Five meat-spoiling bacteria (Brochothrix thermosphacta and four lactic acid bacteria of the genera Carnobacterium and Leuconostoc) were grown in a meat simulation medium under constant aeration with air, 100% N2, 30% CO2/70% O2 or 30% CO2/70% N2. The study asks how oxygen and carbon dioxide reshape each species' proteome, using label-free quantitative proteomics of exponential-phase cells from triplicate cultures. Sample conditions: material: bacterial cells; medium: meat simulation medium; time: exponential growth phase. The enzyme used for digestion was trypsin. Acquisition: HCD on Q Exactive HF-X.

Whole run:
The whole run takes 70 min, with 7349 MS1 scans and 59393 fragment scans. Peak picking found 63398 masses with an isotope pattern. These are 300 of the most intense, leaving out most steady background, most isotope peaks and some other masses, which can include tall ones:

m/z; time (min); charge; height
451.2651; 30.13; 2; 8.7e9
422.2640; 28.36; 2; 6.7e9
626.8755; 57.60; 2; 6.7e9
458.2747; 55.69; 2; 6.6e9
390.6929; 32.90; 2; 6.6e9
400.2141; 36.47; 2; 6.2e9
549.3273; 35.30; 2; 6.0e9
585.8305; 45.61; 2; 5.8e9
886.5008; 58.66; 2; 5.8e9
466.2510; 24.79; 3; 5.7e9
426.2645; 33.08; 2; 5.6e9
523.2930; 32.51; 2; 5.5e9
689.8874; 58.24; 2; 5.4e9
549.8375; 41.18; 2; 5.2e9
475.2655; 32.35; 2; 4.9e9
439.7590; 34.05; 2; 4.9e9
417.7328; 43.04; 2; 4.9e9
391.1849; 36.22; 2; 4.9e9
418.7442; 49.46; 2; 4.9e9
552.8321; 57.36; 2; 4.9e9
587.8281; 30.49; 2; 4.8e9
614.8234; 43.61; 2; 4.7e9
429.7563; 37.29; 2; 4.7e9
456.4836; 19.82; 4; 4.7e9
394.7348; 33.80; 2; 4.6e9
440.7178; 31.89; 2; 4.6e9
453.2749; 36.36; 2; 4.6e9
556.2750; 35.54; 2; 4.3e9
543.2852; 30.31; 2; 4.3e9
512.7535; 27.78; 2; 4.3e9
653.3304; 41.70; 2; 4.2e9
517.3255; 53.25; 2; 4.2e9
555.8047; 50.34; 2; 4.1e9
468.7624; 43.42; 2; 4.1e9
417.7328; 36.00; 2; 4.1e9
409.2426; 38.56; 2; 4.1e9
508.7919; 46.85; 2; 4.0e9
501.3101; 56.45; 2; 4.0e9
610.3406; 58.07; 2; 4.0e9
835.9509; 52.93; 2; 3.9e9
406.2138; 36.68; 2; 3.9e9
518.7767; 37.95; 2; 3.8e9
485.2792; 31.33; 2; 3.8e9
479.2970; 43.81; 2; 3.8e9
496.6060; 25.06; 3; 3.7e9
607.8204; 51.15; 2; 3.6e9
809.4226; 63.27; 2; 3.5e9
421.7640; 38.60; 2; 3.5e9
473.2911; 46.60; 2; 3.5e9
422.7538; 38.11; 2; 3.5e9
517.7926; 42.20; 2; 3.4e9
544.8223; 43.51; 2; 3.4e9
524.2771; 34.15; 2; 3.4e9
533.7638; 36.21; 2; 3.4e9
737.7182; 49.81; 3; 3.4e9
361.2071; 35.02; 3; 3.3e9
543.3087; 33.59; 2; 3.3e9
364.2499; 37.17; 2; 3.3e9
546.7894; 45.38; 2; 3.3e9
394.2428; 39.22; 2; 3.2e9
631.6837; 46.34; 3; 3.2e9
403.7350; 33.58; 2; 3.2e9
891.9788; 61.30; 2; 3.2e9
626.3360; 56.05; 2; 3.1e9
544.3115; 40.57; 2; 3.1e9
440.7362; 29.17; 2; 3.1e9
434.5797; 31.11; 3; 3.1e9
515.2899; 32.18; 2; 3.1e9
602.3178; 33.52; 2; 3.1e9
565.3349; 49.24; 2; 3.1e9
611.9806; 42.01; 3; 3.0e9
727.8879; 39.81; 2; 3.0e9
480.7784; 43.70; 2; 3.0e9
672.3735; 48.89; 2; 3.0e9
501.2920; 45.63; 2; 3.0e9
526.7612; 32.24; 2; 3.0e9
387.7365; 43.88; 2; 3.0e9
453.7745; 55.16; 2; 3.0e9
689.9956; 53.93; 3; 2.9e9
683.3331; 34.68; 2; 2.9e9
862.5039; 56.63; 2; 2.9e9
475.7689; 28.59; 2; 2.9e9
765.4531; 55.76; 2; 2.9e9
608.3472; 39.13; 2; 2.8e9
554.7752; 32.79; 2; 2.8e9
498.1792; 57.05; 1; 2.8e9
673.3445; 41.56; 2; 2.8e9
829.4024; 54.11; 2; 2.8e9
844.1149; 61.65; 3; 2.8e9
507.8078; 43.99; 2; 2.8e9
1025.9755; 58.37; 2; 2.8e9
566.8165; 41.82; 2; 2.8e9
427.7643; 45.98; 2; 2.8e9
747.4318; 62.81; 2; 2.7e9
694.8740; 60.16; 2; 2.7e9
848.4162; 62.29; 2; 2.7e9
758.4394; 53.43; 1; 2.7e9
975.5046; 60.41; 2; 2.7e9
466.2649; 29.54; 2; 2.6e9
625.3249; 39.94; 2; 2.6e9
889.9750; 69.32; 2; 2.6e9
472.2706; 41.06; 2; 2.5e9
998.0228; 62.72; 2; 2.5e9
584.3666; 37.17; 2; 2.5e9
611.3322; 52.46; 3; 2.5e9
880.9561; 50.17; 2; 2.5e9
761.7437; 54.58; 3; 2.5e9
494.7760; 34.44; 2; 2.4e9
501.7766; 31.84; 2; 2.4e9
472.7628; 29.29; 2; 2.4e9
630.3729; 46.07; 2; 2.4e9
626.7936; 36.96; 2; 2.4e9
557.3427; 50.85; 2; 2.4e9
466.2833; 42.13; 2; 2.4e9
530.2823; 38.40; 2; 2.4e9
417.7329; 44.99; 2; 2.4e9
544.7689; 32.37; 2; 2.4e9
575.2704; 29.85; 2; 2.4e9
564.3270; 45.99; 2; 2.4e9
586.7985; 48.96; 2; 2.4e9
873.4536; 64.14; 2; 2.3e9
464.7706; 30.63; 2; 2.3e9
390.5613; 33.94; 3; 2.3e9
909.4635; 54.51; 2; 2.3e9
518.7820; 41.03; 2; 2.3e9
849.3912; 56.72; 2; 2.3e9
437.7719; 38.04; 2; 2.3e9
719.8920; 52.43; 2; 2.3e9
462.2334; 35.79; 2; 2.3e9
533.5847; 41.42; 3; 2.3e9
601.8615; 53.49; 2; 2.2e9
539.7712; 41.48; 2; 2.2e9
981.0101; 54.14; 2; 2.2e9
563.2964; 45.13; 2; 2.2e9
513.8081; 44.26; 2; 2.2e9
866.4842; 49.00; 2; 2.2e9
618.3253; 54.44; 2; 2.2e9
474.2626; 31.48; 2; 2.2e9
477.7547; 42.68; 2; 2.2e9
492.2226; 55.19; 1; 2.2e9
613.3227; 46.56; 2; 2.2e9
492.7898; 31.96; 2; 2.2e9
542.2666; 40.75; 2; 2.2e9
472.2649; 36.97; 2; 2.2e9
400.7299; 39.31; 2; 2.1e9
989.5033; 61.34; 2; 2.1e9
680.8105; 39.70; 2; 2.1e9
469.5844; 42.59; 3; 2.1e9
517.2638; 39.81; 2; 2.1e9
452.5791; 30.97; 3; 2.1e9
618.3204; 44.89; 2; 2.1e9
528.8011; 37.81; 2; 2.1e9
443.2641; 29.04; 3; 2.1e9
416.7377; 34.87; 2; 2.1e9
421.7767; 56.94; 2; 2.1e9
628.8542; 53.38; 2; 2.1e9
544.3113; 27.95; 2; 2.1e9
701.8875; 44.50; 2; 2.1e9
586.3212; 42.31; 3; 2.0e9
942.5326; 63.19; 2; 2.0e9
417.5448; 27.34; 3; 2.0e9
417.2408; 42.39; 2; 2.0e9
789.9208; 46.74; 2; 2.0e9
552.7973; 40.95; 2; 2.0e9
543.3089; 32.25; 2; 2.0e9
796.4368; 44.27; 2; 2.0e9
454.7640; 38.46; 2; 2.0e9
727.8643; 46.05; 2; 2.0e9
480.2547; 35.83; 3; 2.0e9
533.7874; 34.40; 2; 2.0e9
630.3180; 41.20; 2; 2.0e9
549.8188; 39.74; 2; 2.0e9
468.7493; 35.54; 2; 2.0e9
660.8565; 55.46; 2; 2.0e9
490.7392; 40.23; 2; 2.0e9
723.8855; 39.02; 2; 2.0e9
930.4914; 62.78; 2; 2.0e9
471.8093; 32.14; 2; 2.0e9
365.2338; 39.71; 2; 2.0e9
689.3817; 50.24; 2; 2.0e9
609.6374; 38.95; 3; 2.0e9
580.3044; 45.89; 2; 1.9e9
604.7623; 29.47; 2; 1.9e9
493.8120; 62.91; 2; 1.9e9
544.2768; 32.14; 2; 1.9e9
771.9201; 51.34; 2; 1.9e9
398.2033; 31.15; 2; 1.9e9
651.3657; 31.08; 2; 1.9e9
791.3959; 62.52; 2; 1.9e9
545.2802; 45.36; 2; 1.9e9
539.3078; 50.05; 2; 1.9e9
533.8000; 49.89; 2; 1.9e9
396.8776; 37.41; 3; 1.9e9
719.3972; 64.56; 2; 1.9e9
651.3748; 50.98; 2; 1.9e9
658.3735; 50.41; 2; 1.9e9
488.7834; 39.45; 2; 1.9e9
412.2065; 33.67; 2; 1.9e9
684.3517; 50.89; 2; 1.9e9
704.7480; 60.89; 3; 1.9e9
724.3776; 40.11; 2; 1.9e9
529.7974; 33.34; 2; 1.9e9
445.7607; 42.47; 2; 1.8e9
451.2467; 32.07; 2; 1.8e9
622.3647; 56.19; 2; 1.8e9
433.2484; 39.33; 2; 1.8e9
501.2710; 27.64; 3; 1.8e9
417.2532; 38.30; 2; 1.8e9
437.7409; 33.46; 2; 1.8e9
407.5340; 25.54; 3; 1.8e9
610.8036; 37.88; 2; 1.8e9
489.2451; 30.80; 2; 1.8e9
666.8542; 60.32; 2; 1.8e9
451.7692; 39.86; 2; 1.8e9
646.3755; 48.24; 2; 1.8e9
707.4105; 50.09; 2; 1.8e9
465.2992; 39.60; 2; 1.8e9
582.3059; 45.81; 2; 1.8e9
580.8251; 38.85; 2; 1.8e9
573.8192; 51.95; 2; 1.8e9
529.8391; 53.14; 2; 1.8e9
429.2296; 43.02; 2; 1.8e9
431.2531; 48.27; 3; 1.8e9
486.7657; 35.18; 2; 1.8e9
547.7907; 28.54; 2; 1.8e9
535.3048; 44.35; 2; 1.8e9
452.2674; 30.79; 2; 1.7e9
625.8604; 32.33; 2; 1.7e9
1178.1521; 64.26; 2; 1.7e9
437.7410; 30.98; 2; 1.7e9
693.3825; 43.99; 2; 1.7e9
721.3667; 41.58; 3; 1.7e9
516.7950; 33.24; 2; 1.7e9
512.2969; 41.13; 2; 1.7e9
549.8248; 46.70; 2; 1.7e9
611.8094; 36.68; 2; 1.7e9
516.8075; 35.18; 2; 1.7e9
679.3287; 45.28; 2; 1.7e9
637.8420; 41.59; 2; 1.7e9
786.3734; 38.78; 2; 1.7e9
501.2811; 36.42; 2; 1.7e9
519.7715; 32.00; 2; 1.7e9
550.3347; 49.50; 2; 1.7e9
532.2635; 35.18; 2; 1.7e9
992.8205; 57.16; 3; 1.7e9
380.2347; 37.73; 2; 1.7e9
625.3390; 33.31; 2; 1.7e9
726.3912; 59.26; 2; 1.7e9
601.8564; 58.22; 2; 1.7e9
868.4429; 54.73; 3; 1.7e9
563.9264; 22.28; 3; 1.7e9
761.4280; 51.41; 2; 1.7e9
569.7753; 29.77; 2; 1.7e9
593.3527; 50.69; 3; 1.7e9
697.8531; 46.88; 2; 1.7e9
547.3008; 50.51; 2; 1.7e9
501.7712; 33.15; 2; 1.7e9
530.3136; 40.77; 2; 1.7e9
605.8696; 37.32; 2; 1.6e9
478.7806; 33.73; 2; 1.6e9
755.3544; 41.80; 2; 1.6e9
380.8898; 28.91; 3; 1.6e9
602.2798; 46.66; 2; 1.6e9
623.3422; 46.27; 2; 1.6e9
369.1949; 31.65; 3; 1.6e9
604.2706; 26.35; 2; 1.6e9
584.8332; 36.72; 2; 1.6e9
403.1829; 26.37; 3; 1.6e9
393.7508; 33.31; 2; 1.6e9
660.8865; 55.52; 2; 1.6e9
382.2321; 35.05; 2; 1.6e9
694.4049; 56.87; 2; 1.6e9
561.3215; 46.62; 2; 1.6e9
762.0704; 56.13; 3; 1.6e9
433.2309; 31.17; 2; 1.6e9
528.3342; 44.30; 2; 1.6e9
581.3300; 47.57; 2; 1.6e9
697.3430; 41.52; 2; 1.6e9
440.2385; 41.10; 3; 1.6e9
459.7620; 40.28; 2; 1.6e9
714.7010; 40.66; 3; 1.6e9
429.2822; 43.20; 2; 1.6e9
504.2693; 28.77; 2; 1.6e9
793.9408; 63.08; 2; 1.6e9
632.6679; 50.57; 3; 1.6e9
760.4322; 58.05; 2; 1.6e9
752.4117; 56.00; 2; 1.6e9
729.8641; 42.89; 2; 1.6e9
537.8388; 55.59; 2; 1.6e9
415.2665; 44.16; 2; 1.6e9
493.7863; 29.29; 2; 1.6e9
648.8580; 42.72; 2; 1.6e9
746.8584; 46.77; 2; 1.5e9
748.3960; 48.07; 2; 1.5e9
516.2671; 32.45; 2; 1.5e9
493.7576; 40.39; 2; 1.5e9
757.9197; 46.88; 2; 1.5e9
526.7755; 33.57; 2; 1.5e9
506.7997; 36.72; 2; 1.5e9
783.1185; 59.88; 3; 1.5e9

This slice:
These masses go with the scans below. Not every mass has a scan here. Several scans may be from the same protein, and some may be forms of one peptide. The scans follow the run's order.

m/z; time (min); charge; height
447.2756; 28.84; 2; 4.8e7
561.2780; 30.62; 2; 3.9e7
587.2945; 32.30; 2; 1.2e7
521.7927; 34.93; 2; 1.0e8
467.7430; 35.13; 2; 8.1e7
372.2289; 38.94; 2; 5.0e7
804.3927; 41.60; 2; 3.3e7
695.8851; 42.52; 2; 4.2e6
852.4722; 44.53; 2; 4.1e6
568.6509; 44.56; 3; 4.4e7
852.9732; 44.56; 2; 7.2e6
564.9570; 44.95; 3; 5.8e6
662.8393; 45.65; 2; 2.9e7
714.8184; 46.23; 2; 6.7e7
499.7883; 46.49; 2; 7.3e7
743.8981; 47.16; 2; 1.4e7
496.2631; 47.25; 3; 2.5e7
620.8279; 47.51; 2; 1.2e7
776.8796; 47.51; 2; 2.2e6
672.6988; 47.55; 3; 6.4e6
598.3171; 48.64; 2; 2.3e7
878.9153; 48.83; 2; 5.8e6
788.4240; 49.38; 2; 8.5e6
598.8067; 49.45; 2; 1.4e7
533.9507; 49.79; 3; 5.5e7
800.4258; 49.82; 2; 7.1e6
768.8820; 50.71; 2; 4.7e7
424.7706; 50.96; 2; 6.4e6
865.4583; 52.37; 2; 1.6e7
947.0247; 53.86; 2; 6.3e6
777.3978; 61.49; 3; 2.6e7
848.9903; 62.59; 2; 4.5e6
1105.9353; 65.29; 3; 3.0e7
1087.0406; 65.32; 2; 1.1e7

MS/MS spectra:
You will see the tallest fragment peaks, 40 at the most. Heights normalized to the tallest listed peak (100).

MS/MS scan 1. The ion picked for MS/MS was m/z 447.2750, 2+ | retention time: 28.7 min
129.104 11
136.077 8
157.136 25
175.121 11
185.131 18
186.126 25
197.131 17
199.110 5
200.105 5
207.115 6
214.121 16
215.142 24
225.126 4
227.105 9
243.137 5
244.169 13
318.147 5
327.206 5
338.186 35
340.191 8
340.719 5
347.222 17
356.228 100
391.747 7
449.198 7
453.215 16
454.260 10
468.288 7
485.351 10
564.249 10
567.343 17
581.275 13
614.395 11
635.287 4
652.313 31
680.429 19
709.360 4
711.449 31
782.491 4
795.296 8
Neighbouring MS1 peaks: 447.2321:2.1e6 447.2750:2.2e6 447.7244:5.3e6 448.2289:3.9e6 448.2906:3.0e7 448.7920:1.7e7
Proposed peptide: NVILHAAR
Conf.: firm, 99%
Assigned peaks:
mz,ion
175.121,y1
454.260,y4
567.343,y5
680.429,y6
340.719,y6++
214.121,b2
327.206,b3
186.126,a2

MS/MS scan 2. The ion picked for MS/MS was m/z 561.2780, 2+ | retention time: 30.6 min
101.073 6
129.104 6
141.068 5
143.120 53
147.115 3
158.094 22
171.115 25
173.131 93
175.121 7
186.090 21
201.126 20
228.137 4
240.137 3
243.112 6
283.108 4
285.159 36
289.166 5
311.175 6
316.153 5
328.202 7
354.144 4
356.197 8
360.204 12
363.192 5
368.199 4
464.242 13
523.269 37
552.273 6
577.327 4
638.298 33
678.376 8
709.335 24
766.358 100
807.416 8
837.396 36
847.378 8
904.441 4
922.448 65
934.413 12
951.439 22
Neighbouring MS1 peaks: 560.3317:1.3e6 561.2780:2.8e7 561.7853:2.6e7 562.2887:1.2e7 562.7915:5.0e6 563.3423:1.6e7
Proposed peptide: GLNAGADYANR
Conf.: firm, 99%
Assigned peaks:
mz,ion
175.121,y1
289.166,y2
360.204,y3
523.269,y4
638.298,y5
709.335,y6
766.358,y7
837.396,y8
951.439,y9
171.115,b2
285.159,b3
356.197,b4
158.094,y1-NH3
934.413,y9-NH3
143.120,a2
328.202,a4
552.273,precursor-H2O++
186.090,int NA
228.137,int LN
243.112,int NAG
Probable second peptide in the scan: TVDETITSEK (2+), giving y1 147.115, b2 201.126, b3 316.153, y3 363.192, y4 464.242, y5 577.327, y6 678.376, y7 807.416, y8 922.448

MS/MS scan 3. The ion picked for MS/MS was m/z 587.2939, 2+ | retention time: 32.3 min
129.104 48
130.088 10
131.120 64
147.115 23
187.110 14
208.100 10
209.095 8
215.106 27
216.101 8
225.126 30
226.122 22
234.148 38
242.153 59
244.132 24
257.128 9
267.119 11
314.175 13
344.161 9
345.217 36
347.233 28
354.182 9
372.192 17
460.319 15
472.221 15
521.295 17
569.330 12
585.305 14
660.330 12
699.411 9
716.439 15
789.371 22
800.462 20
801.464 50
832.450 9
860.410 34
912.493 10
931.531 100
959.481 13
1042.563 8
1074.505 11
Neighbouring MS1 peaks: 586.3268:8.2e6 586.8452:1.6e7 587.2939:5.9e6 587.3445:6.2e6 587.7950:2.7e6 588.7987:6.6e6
Proposed peptide: VDVAEEADPTK
Conf.: firm, 99%
Assigned peaks:
mz,ion
147.115,y1
345.217,y3
660.330,y6
789.371,y7
860.410,y8
959.481,y9
1074.505,y10
215.106,b2
314.175,b3
129.104,y1-H2O
130.088,y1-NH3
187.110,a2
Probable second peptide in the scan: LQSQQQILSK (2+), giving y2 234.148, b2 242.153, y3 347.233, y4 460.319, b5 585.305, y6 716.439, y8 931.531

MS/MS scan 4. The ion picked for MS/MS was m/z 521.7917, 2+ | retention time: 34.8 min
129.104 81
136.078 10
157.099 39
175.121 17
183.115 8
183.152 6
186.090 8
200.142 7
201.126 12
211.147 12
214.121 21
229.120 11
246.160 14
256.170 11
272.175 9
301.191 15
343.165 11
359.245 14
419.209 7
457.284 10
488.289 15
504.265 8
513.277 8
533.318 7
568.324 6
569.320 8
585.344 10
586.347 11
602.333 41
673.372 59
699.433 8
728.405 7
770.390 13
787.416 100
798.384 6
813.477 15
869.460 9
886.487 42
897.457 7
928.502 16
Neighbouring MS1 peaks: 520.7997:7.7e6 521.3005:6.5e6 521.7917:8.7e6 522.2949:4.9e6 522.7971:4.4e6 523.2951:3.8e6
Proposed peptide: GVVNANEIAR
Conf.: firm, 99%
Assigned peaks:
mz,ion
175.121,y1
246.160,y2
359.245,y3
488.289,y4
602.333,y5
673.372,y6
787.416,y7
886.487,y8
157.099,b2
256.170,b3
770.390,y7-NH3
869.460,y8-NH3
129.104,a2
513.277,precursor-NH3++
186.090,int NA
214.121,int VN
Probable second peptide in the scan: LDNIQGVGPK (2+), giving b2 229.120, y3 301.191, b3 343.165, y5 457.284, y6 585.344

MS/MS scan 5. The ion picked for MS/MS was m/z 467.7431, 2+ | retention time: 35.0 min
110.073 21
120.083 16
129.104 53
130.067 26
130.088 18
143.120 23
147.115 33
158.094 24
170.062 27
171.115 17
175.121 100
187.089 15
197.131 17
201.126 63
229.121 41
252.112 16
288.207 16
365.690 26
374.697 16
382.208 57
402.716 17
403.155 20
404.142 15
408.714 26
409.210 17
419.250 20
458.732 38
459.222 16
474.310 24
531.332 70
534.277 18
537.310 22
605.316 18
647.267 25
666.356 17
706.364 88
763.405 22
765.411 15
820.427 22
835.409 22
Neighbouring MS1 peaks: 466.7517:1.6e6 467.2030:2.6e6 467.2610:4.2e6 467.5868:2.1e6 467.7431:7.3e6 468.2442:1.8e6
Proposed peptide: VETADMIR
Conf.: firm, 99%
Assigned peaks:
mz,ion
175.121,y1
288.207,y2
419.250,y3
534.277,y4
605.316,y5
706.364,y6
835.409,y7
229.121,b2
158.094,y1-NH3
201.126,a2

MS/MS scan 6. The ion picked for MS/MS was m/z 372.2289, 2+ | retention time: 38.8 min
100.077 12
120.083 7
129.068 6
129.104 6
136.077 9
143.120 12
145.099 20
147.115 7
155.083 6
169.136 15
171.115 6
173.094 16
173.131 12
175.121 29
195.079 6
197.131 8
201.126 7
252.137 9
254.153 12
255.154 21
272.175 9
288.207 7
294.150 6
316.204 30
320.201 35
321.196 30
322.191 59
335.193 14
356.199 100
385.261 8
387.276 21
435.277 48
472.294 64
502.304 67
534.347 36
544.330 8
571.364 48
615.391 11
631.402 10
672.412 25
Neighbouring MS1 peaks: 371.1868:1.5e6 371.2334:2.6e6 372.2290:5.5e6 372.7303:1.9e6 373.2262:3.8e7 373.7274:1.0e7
Proposed peptide: AGIDVIR
Conf.: firm, 99%
Assigned peaks:
mz,ion
175.121,y1
288.207,y2
387.276,y3
502.304,y4
615.391,y5
672.412,y6
129.068,b2

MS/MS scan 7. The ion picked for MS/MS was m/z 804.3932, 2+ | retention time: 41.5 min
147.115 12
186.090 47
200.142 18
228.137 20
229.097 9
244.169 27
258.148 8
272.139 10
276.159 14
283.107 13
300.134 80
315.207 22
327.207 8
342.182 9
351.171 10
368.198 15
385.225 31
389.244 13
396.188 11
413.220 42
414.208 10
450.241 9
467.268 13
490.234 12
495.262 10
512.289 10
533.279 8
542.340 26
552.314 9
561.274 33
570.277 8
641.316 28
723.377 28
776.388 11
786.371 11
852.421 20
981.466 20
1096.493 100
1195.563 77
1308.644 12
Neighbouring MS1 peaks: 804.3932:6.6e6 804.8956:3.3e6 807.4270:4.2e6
Proposed peptide: ANNLVDEEGNYIEK
Conf.: firm, 99%
Assigned peaks:
mz,ion
147.115,y1
276.159,y2
389.244,y3
552.314,y4
723.377,y6
852.421,y7
981.466,y8
1096.493,y9
1195.563,y10
1308.644,y11
186.090,b2
300.134,b3
413.220,b4
512.289,b5
258.148,y2-H2O
283.107,b3-NH3
396.188,b4-NH3
495.262,b5-NH3
272.139,a3
385.225,a4
200.142,int NL-CO
228.137,int NL
229.097,int NN
327.207,int NLV
342.182,int NNL

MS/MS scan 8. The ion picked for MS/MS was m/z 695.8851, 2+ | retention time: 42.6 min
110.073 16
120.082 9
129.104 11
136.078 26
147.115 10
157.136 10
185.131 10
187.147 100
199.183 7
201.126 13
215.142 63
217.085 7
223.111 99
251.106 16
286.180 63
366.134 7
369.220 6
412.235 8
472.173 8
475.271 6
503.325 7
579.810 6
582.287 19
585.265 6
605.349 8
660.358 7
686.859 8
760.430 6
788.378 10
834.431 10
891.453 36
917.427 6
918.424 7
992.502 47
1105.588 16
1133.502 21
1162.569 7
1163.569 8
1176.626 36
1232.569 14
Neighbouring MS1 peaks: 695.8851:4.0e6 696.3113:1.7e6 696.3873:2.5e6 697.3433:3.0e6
Proposed peptide: TIALTGSEDATLAK
Conf.: firm, 99%
Assigned peaks:
mz,ion
147.115,y1
503.325,y5
834.431,y8
891.453,y9
992.502,y10
1105.588,y11
1176.626,y12
215.142,b2
286.180,b3
129.104,y1-H2O
201.126,y2-NH3
579.810,y12-H2O++
187.147,a2
157.136,int IA-CO
185.131,int IA
217.085,int SE
Probable second peptide in the scan: SYDSEASIVSEEGFGDHQK (3+), giving b2 251.106, b3 366.134, y3 412.235, y7 788.378, y8 917.427, y10 1133.502, y11 1232.569

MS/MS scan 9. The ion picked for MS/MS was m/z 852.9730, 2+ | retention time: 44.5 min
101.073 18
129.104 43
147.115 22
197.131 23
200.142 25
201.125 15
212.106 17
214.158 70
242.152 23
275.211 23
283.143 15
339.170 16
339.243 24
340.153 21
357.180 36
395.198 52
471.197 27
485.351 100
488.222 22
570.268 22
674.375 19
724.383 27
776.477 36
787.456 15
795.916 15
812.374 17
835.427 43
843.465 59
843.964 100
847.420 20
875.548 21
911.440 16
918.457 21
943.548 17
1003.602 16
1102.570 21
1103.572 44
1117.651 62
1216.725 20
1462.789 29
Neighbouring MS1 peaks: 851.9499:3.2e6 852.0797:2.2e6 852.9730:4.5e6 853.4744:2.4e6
Proposed peptide: QIDMVNQVYQPLKK picked at isotope +1
Conf.: firm, 99%
Assigned peaks:
mz,ion
147.115,y1
275.211,y2
485.351,y4
776.477,y6
875.548,y7
1003.602,y8
1117.651,y9
1216.725,y10
674.375,y11++
1462.789,y12
242.152,b2
357.180,b3
488.222,b4
129.104,y1-H2O
339.170,b3-H2O
340.153,b3-NH3
471.197,b4-NH3
570.268,b5-NH3
812.374,b7-NH3
911.440,b8-NH3
101.073,a1
214.158,a2
843.465,precursor-H2O++
843.964,precursor-NH3++
339.243,int PLK

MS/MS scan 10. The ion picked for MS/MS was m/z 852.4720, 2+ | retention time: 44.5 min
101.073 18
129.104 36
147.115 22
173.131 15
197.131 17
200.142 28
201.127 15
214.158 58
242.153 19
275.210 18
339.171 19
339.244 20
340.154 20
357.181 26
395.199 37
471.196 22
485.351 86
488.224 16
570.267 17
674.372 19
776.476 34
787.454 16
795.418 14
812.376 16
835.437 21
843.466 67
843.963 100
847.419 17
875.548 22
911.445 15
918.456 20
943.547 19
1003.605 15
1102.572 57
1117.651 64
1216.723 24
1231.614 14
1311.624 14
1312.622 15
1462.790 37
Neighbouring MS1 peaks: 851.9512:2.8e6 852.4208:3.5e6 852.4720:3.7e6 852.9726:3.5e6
Proposed peptide: QIDMVNQVYQPLKK
Conf.: firm, 99%
Assigned peaks:
mz,ion
147.115,y1
275.210,y2
485.351,y4
776.476,y6
875.548,y7
1003.605,y8
1117.651,y9
1216.723,y10
1462.790,y12
242.153,b2
357.181,b3
488.224,b4
129.104,y1-H2O
339.171,b3-H2O
340.154,b3-NH3
471.196,b4-NH3
570.267,b5-NH3
812.376,b7-NH3
911.445,b8-NH3
101.073,a1
214.158,a2
843.466,precursor-H2O++
843.963,precursor-NH3++
339.244,int PLK

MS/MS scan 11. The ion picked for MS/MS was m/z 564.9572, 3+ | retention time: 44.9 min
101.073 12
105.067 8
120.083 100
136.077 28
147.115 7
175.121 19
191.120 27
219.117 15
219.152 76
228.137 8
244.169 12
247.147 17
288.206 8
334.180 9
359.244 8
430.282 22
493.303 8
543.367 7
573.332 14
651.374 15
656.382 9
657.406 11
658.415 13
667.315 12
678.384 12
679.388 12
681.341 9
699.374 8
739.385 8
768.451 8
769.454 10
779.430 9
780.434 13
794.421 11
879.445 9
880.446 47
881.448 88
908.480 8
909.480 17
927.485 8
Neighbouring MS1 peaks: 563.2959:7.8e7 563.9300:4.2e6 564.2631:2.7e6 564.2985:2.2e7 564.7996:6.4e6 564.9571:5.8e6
Proposed peptide: no peptide assigned

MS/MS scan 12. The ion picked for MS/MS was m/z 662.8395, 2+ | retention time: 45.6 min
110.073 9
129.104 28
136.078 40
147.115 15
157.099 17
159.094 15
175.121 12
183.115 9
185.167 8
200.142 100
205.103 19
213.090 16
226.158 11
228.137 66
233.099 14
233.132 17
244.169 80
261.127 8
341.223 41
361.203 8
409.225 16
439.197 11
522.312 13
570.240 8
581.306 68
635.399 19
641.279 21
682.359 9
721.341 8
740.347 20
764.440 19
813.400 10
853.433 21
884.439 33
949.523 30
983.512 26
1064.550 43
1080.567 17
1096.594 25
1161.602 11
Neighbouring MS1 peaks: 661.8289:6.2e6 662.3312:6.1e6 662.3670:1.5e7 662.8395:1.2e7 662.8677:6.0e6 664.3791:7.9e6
Proposed peptide: YPDGQELLYAR
Conf.: firm, 99%
Assigned peaks:
mz,ion
175.121,y1
409.225,y3
522.312,y4
635.399,y5
764.440,y6
949.523,y8
1064.550,y9
1161.602,y10
581.306,y10++
261.127,b2
233.132,a2
136.078,immonium Y
Probable second peptide in the scan: NILVAMSHVDPK (2+), giving y1 147.115, b2 228.137, y2 244.169, b3 341.223, y6 682.359, y7 813.400, y8 884.439, y9 983.512, b10 1080.567, y10 1096.594

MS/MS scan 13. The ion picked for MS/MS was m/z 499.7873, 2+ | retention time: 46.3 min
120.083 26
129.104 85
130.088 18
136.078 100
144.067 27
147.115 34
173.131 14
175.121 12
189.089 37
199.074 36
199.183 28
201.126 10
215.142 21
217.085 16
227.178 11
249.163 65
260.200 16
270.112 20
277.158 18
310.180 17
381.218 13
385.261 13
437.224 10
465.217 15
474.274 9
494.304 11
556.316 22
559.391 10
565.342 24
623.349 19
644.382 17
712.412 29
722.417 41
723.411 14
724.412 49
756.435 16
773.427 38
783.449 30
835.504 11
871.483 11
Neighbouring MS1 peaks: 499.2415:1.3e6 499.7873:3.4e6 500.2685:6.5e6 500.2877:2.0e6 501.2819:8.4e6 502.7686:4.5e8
Proposed peptide: YLVYEALK
Conf.: firm, 98%
Assigned peaks:
mz,ion
147.115,y1
260.200,y2
623.349,y5
722.417,y6
835.504,y7
277.158,b2
129.104,y1-H2O
130.088,y1-NH3
249.163,a2
136.078,immonium Y
Probable second peptide in the scan: DTAFALAYK (2+), giving b2 217.085, y2 310.180, y3 381.218, y4 494.304, y5 565.342, y6 712.412, y7 783.449

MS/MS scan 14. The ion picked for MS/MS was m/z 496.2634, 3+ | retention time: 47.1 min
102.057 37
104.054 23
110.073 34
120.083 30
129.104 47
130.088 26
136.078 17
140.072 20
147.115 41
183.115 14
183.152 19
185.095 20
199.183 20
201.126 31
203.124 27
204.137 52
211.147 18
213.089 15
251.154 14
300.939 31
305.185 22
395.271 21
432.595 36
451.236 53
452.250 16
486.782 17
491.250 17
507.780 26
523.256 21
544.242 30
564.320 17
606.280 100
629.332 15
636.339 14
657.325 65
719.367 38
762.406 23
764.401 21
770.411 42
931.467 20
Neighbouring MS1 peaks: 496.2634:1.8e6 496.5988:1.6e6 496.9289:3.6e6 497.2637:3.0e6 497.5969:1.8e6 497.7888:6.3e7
Proposed peptide: ETELIHQLGFDGK
Conf.: firm, 99%
Assigned peaks:
mz,ion
147.115,y1
204.137,y2
523.256,y5
636.339,y6
764.401,y7
451.236,y8++
507.780,y9++
564.320,y10++
129.104,y1-H2O
130.088,y1-NH3
213.089,b2-H2O
102.057,a1
110.073,immonium H
120.083,immonium F

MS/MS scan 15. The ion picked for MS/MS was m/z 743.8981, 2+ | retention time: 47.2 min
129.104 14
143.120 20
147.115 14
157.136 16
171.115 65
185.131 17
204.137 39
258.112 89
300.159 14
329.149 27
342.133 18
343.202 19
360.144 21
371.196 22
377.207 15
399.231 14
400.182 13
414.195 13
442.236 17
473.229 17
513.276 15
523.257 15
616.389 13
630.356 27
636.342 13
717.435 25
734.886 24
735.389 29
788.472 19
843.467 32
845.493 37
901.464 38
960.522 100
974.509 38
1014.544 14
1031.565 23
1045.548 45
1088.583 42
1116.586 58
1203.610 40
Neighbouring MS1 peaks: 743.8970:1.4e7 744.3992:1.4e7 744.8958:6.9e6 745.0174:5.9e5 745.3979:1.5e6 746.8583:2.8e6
Same neutral mass as scan 14, at another charge and at about the same time. The peaks in common include scan 14's y1, y2, y5 and y6.
Proposed peptide: ETELIHQLGFDGK
Conf.: good, 90%
Assigned peaks:
mz,ion
147.115,y1
204.137,y2
523.257,y5
636.342,y6
901.464,y8
1014.544,y9
360.144,b3
473.229,b4
129.104,y1-H2O
342.133,b3-H2O
734.886,precursor-H2O++
735.389,precursor-H2O++ M+1
Probable second peptide in the scan: ADAIAAMVNGPVTEK (2+), giving b3 258.112, b4 371.196, y3 377.207, b5 442.236, b6 513.276, y6 630.356, y8 843.467, y9 974.509, y10 1045.548, y11 1116.586

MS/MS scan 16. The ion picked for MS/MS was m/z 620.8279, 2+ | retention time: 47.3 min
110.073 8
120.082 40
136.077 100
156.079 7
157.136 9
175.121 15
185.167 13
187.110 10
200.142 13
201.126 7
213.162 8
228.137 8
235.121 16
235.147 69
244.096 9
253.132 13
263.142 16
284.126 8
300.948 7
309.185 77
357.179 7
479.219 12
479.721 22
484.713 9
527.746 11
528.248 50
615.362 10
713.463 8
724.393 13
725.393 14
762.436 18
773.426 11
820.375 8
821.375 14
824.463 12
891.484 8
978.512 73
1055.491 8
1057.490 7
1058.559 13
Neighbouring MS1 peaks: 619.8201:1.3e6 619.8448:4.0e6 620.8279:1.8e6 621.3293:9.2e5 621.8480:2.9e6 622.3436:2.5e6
Proposed peptide: YVSEFNLNVR
Conf.: firm, 99%
Assigned peaks:
mz,ion
175.121,y1
615.362,y5
762.436,y6
891.484,y7
978.512,y8
263.142,b2
479.219,b4
235.147,a2
187.110,int VS
200.142,int NL-CO
228.137,int NL
120.082,immonium F
136.077,immonium Y

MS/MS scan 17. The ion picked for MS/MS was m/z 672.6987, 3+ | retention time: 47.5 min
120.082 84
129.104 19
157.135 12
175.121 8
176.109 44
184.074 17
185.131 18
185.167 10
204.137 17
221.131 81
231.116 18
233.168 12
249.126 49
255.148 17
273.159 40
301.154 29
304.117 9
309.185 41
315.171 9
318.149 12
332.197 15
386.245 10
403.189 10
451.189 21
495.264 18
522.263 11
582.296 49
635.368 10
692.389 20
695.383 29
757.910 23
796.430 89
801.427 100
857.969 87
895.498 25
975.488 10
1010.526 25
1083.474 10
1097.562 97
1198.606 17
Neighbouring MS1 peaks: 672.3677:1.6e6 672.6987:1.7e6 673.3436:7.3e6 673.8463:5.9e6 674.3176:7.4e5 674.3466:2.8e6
Proposed peptide: GSGVISMNGQMVDRPVVLR picked at isotope +1
Conf.: good, 90%
Assigned peaks:
mz,ion
175.121,y1
635.368,y11++
692.389,y12++
757.910,y13++
801.427,y14++
857.969,y15++
301.154,b4
184.074,b3-H2O
273.159,a4

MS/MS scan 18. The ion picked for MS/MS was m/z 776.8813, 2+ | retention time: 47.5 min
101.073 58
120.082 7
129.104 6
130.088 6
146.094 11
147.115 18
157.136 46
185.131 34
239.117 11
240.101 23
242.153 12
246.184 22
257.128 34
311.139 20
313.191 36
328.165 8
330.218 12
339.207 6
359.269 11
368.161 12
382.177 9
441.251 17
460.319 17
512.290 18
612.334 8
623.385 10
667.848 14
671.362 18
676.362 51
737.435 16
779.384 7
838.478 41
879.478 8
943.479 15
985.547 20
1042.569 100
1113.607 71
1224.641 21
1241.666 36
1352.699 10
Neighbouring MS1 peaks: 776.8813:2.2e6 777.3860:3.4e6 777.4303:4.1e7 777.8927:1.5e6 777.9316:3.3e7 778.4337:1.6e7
Proposed peptide: TMMFVPGNNPAM(ox)VK
Conf.: tentative, 55%
Alternatives: TMM(ox)FVPGNNPAMVK [speculative, 5%]
These differ only in where the modification sits.
Assigned peaks for the first candidate:
mz,ion
147.115,y1
246.184,y2
943.479,y9
130.088,y1-NH3
120.082,immonium F

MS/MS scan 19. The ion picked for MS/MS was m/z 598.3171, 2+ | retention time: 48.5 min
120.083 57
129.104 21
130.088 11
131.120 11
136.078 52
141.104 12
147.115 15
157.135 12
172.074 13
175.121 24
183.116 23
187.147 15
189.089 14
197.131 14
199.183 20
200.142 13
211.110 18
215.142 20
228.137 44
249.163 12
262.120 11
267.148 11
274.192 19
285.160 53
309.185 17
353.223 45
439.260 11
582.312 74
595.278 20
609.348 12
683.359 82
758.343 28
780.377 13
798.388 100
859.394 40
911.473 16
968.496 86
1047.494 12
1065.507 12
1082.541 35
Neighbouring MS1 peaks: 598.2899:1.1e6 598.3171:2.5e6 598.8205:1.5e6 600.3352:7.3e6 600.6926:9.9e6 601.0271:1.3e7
Proposed peptide: INGLDTPFYR
Conf.: firm, 99%
Assigned peaks:
mz,ion
175.121,y1
582.312,y4
683.359,y5
798.388,y6
911.473,y7
968.496,y8
1082.541,y9
228.137,b2
285.160,b3
780.377,y6-H2O
1065.507,y9-NH3
211.110,b2-NH3
267.148,b3-H2O
200.142,a2
172.074,int NG
120.083,immonium F
136.078,immonium Y

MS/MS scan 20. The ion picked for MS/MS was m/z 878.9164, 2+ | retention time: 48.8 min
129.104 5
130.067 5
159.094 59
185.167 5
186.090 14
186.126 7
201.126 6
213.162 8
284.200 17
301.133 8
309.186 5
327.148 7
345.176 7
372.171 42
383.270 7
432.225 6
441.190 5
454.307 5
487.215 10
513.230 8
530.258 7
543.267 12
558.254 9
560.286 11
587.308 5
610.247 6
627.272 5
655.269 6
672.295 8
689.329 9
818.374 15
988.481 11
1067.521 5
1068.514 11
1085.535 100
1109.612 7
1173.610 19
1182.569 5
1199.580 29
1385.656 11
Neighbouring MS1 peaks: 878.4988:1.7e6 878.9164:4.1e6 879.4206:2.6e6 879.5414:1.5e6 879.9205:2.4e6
Proposed peptide: ANWWNPGIEEGANGNK
Conf.: firm, 99%
Assigned peaks:
mz,ion
432.225,y4
560.286,y6
689.329,y7
818.374,y8
988.481,y10
1085.535,y11
543.267,y11++
1199.580,y12
1385.656,y13
186.090,b2
372.171,b3
558.254,b4
672.295,b5
129.104,y1-H2O
1067.521,y11-H2O
1068.514,y11-NH3
655.269,b5-NH3
530.258,a4
301.133,int NW
487.215,int NWW
159.094,immonium W

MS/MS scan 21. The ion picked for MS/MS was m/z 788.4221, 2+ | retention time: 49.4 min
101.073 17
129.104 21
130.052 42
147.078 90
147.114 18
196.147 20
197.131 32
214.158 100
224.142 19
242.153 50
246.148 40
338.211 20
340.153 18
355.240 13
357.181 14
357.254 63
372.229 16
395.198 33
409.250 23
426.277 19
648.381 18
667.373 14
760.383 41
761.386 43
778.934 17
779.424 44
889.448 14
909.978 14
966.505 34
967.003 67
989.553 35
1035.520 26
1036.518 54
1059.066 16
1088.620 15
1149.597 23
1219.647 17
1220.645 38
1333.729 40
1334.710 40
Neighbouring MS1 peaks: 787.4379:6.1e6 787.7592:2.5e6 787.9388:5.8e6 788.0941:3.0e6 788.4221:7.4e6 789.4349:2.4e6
Compared with scan 10, this peptide measures about 128.10 Da lighter. The peaks in common include scan 10's b2, b3 and y1. Moved by the same mass: that scan's y4 to 357.254 (y3 here), y6 to 648.381 (y5 here), y9 to 989.553 (y8 here), y10 to 1088.620 (y9 here).
Proposed peptide: QIDMVNQVYQPLK
Conf.: firm, 99%
Assigned peaks:
mz,ion
147.114,y1
357.254,y3
648.381,y5
989.553,y8
1088.620,y9
242.153,b2
357.181,b3
129.104,y1-H2O
224.142,b2-H2O
340.153,b3-NH3
101.073,a1
214.158,a2
779.424,precursor-H2O++

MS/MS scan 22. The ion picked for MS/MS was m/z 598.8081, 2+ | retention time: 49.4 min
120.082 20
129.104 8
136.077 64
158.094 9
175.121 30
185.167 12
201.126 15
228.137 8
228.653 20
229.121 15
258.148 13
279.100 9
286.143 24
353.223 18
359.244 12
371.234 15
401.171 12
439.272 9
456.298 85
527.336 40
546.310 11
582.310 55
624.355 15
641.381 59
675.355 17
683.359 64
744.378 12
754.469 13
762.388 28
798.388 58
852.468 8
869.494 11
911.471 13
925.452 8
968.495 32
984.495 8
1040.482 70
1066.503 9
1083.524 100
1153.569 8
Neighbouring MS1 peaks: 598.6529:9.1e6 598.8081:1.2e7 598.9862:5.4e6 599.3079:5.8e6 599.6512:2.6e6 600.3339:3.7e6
Compared with scan 19, this peptide measures about 0.98 Da heavier. Recurring here: that scan's y1, y4, y5, y6, y7 and y8. Shifted by that mass: that scan's b2 to 229.121, b3 to 286.143, y9 to 1083.524.
Proposed peptide: IN(deam)GLDTPFYR
Conf.: firm, 99%
Assigned peaks:
mz,ion
175.121,y1
582.310,y4
683.359,y5
798.388,y6
911.471,y7
968.495,y8
1083.524,y9
229.121,b2
286.143,b3
158.094,y1-NH3
1066.503,y9-NH3
201.126,a2
258.148,a3
401.171,int N(deam)GLD
120.082,immonium F
136.077,immonium Y

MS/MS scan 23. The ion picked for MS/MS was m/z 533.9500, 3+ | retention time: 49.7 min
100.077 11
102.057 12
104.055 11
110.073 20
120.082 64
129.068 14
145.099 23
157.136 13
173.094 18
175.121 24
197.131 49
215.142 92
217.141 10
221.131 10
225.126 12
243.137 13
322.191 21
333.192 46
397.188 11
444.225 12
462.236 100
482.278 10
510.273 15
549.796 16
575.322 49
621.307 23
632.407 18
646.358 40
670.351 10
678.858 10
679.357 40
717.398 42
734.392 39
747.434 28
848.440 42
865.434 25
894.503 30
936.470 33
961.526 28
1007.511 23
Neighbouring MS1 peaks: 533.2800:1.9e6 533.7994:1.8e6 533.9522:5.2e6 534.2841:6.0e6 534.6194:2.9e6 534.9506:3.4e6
Proposed peptide: EIGTTHLMAAIESAR
Conf.: firm, 99%
Assigned peaks:
mz,ion
175.121,y1
333.192,y3
462.236,y4
575.322,y5
646.358,y6
717.398,y7
848.440,y8
961.526,y9
549.796,y10++
679.357,y13++
243.137,b2
444.225,y4-H2O
670.351,y13-H2O++
225.126,b2-H2O
621.307,b6-H2O
734.392,b7-H2O
865.434,b8-H2O
936.470,b9-H2O
1007.511,b10-H2O
102.057,a1
215.142,a2
397.188,int GTTH
104.055,immonium M
110.073,immonium H

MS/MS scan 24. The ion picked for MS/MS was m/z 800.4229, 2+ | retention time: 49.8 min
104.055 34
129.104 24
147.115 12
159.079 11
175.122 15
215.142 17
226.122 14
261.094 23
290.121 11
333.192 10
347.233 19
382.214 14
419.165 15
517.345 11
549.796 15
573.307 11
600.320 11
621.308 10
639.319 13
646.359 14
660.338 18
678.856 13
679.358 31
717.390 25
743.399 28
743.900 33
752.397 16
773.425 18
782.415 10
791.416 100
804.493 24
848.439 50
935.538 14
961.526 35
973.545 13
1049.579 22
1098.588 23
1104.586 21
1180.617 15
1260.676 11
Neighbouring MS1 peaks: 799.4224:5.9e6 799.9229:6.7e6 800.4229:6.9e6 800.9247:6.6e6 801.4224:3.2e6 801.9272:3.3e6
Same neutral mass as scan 23, in a different charge state and at about the same time. Recurring here: scan 23's y1, y3, y6, y7, y8, y9, y10++ and y13++.
Proposed peptide: EIGTTHLMAAIESAR
Conf.: firm, 99%
Assigned peaks:
mz,ion
175.122,y1
333.192,y3
646.359,y6
717.390,y7
848.439,y8
961.526,y9
1098.588,y10
549.796,y10++
600.320,y11++
679.358,y13++
639.319,b6
752.397,b7
621.308,b6-H2O
215.142,a2
791.416,precursor-H2O++
104.055,immonium M
Probable second peptide in the scan: SAMEMNMSTVAVTVK (2+), giving y1 147.115, b2 159.079, b3 290.121, y3 347.233, b4 419.165, y8 804.493, y9 935.538, y10 1049.579, y11 1180.617

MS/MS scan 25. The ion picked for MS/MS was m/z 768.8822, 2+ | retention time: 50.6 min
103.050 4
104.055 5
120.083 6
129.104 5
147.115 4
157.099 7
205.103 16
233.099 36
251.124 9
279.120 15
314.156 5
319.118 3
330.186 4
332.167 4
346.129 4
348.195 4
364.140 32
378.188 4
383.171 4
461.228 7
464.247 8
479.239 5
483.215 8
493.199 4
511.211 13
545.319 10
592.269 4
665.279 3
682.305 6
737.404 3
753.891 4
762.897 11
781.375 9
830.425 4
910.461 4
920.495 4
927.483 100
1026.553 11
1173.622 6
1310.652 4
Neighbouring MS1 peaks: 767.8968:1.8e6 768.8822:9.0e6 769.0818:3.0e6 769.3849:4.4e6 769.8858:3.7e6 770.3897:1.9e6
Proposed peptide: TMMFVPGNNPAMVK
Conf.: firm, 99%
Assigned peaks:
mz,ion
147.115,y1
545.319,y5
830.425,y8
927.483,y9
464.247,y9++
1026.553,y10
1173.622,y11
233.099,b2
364.140,b3
511.211,b4
129.104,y1-H2O
910.461,y9-NH3
346.129,b3-H2O
493.199,b4-H2O
592.269,b5-H2O
205.103,a2
483.215,a4
251.124,int MF-CO
279.120,int MF
378.188,int MFV
383.171,int PGNN
104.055,immonium M
120.083,immonium F

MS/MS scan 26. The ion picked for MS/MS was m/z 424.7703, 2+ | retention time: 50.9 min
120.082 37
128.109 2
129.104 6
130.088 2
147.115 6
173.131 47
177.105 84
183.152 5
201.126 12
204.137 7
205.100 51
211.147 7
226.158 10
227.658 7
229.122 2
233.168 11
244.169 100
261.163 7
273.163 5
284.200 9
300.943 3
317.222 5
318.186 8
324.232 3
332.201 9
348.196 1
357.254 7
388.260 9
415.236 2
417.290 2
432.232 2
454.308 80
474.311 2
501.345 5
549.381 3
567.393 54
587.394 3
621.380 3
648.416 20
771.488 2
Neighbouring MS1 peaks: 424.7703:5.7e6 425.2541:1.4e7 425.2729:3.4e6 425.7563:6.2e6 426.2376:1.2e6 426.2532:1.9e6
Proposed peptide: SIFIAIGK
Conf.: firm, 99%
Assigned peaks:
mz,ion
147.115,y1
204.137,y2
317.222,y3
388.260,y4
501.345,y5
648.416,y6
201.126,b2
348.196,b3
129.104,y1-H2O
130.088,y1-NH3
173.131,a2
332.201,int FIA
120.082,immonium F

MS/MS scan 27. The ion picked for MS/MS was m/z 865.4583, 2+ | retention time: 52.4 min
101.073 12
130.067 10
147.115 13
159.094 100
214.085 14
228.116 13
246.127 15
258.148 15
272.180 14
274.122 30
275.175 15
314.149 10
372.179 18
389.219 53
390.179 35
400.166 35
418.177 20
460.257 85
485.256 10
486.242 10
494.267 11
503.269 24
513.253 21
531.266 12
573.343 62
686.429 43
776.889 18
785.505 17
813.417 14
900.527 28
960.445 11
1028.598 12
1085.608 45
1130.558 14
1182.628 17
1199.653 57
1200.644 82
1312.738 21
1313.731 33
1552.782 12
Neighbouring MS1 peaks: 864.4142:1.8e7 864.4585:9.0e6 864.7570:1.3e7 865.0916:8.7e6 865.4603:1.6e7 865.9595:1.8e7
Proposed peptide: GSSWLNGQDVLLANQK
Conf.: firm, 99%
Assigned peaks:
mz,ion
147.115,y1
275.175,y2
389.219,y3
460.257,y4
573.343,y5
686.429,y6
785.505,y7
900.527,y8
1085.608,y10
1199.653,y11
1312.738,y12
418.177,b4
531.266,b5
258.148,y2-NH3
1182.628,y11-NH3
214.085,b3-H2O
400.166,b4-H2O
513.253,b5-H2O
390.179,a4
503.269,a5
246.127,int SW-CO
274.122,int SW
314.149,int ANQ
101.073,immonium Q
159.094,immonium W
1313.731,y12 M+1

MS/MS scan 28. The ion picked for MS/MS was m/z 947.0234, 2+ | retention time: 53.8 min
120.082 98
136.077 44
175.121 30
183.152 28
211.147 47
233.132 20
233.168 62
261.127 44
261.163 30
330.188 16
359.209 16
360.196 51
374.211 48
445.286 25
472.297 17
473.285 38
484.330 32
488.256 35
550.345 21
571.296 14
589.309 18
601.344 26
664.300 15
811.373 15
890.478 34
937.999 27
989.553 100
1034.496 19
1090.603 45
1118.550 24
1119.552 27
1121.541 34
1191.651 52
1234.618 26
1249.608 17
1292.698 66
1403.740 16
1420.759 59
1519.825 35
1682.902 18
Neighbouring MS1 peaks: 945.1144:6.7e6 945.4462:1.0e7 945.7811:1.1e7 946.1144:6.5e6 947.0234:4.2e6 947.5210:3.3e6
Proposed peptide: IPYVQTTTPINDVIYR
Conf.: firm, 99%
Assigned peaks:
mz,ion
175.121,y1
550.345,y4
989.553,y8
1090.603,y9
1191.651,y10
1292.698,y11
1420.759,y12
1519.825,y13
1682.902,y14
890.478,y15++
211.147,b2
374.211,b3
473.285,b4
601.344,b5
1403.740,y12-NH3
183.152,a2
445.286,a4
233.132,int PY-CO
261.127,int PY
360.196,int PYV
488.256,int PYVQ
589.309,int PYVQT
136.077,immonium Y
Probable second peptide in the scan: QFVGQVISGENFDLPSR (2+), giving y3 359.209, y4 472.297, y10 1121.541, y11 1234.618

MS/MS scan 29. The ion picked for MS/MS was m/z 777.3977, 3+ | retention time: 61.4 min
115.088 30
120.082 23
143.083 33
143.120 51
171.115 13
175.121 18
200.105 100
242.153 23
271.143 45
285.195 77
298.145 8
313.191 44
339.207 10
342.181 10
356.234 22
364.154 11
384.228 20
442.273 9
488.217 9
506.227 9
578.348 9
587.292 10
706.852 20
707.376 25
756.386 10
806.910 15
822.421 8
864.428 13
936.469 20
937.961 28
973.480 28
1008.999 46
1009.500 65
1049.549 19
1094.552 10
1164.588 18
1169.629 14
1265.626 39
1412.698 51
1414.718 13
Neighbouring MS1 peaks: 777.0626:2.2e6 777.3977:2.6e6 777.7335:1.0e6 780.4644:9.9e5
Proposed peptide: AAGIAAFDTVFTDLNDEAGFKR picked at isotope +1
Conf.: firm, 99%
Assigned peaks:
mz,ion
175.121,y1
578.348,y5
822.421,y7
936.469,y8
1049.549,y9
1164.588,y10
1265.626,y11
1412.698,y12
706.852,y12++
756.386,y13++
806.910,y14++
864.428,y15++
937.961,y16++
973.480,y17++
1008.999,y18++
143.083,b2
200.105,b3
313.191,b4
384.228,b5
115.088,a2
285.195,a4
356.234,a5
143.120,int GI-CO
171.115,int GI
242.153,int AGI
364.154,int FDT
120.082,immonium F
1009.500,y18++ M+1

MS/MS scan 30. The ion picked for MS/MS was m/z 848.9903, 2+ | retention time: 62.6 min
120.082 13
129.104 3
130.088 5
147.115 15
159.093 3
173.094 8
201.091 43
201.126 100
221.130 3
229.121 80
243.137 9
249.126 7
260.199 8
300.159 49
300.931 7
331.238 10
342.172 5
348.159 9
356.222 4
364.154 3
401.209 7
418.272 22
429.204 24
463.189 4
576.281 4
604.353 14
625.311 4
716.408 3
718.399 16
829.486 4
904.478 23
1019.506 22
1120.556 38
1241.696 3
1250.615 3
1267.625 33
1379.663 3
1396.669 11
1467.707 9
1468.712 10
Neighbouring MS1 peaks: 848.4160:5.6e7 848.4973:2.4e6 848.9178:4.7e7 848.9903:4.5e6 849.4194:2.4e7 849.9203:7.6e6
Proposed peptide: unassigned

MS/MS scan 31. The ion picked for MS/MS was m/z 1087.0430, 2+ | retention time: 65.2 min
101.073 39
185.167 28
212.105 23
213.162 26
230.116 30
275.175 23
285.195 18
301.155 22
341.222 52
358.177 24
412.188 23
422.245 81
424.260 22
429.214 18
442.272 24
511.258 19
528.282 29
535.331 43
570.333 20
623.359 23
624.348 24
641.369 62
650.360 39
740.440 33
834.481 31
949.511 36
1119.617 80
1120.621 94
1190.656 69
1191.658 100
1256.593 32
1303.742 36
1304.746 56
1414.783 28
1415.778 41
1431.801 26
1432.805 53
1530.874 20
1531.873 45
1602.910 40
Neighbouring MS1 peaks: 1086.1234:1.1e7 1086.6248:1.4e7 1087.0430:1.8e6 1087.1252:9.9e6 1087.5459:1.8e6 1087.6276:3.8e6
Proposed peptide: AAGIAAFDTVFTDLNDEAGFK
Conf.: tentative, 60%
Assigned peaks:
mz,ion
422.245,y4
1256.593,y11

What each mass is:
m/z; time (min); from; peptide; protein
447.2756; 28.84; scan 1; NVILHAAR; Citrate lyase subunit beta (A0ABP2BC57)
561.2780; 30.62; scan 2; GLNAGADYANR; Sortase A, LPXTG specific (A0ABP2B151)
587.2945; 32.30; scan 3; VDVAEEADPTK; Arabinose 5-phosphate isomerase (A0A9Q3SYP3)
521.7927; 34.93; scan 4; GVVNANEIAR; Citrate lyase subunit beta (A0ABP2BC57)
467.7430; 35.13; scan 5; VETADMIR; Citrate lyase subunit beta (A0ABP2BC57)
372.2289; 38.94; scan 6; AGIDVIR; Citrate lyase subunit beta (A0ABP2BC57)
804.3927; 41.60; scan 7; ANNLVDEEGNYIEK; Citrate lyase subunit beta (A0ABP2BC57)
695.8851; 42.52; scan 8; TIALTGSEDATLAK; Arabinose 5-phosphate isomerase (A0A9Q3SYP3)
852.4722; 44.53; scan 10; QIDMVNQVYQPLKK; Citrate lyase subunit beta (A0ABP2BC57)
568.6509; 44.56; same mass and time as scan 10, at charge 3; QIDMVNQVYQPLKK; Citrate lyase subunit beta (A0ABP2BC57)
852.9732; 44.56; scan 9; QIDMVNQVYQPLKK picked at isotope +1; Citrate lyase subunit beta (A0ABP2BC57)
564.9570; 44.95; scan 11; unlabelled; -
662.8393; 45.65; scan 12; YPDGQELLYAR; Citrate lyase subunit beta (A0ABP2BC57)
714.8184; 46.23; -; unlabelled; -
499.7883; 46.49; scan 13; YLVYEALK; Citrate lyase subunit beta (A0ABP2BC57)
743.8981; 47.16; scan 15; ETELIHQLGFDGK; Citrate lyase subunit beta (A0ABP2BC57)
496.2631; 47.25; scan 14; ETELIHQLGFDGK; Citrate lyase subunit beta (A0ABP2BC57)
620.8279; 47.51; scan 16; YVSEFNLNVR; Sortase A, LPXTG specific (A0ABP2B151)
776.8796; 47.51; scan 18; TMMFVPGNNPAM(ox)VK (uncertain); Citrate lyase subunit beta (A0ABP2BC57), if the peptide is right
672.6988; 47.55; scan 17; GSGVISMNGQMVDRPVVLR picked at isotope +1; Citrate lyase subunit beta (A0ABP2BC57)
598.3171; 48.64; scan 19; INGLDTPFYR; Citrate lyase subunit beta (A0ABP2BC57)
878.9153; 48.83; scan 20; ANWWNPGIEEGANGNK; Sortase A, LPXTG specific (A0ABP2B151)
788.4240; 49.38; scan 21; QIDMVNQVYQPLK; Citrate lyase subunit beta (A0ABP2BC57)
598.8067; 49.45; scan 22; IN(deam)GLDTPFYR; Citrate lyase subunit beta (A0ABP2BC57)
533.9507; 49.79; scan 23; EIGTTHLMAAIESAR; Citrate lyase subunit beta (A0ABP2BC57)
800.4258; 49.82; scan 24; EIGTTHLMAAIESAR; Citrate lyase subunit beta (A0ABP2BC57)
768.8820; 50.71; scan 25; TMMFVPGNNPAMVK; Citrate lyase subunit beta (A0ABP2BC57)
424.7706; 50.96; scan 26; SIFIAIGK; Arabinose 5-phosphate isomerase (A0A9Q3SYP3)
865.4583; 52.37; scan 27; GSSWLNGQDVLLANQK; Sortase A, LPXTG specific (A0ABP2B151)
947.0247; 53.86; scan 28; IPYVQTTTPINDVIYR; Arabinose 5-phosphate isomerase (A0A9Q3SYP3)
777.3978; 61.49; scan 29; AAGIAAFDTVFTDLNDEAGFKR picked at isotope +1; Citrate lyase subunit beta (A0ABP2BC57)
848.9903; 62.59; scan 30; unlabelled; -
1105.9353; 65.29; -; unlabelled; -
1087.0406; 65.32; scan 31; AAGIAAFDTVFTDLNDEAGFK (uncertain); Citrate lyase subunit beta (A0ABP2BC57), if the peptide is right

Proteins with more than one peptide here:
- Scans 1, 4, 5, 6, 7, 9, 10, 12, 13, 14, 15, 17, 19, 21, 22, 23, 24, 25 and 29: 15 peptides of Citrate lyase subunit beta (C122C_1673, A0ABP2BC57). These scans cover residues 10-23, 51-58, 71-80, 89-95, 99-106, 122-146, 170-223, 230-243, 262-280 and 290-303 of its 303 residues. Scans 18 and 31 may belong here too.
- Scans 2, 16, 20 and 27: 4 peptides of Sortase A, LPXTG specific (C122C_1793, A0ABP2B151). These scans cover residues 148-158, 211-226, 288-297 and 303-318 of its 322 residues.
- Scans 3, 8, 26 and 28: 4 peptides of Arabinose 5-phosphate isomerase (C122C_1178, A0A9Q3SYP3). These scans cover residues 44-51, 121-134, 142-152 and 209-224 of its 318 residues.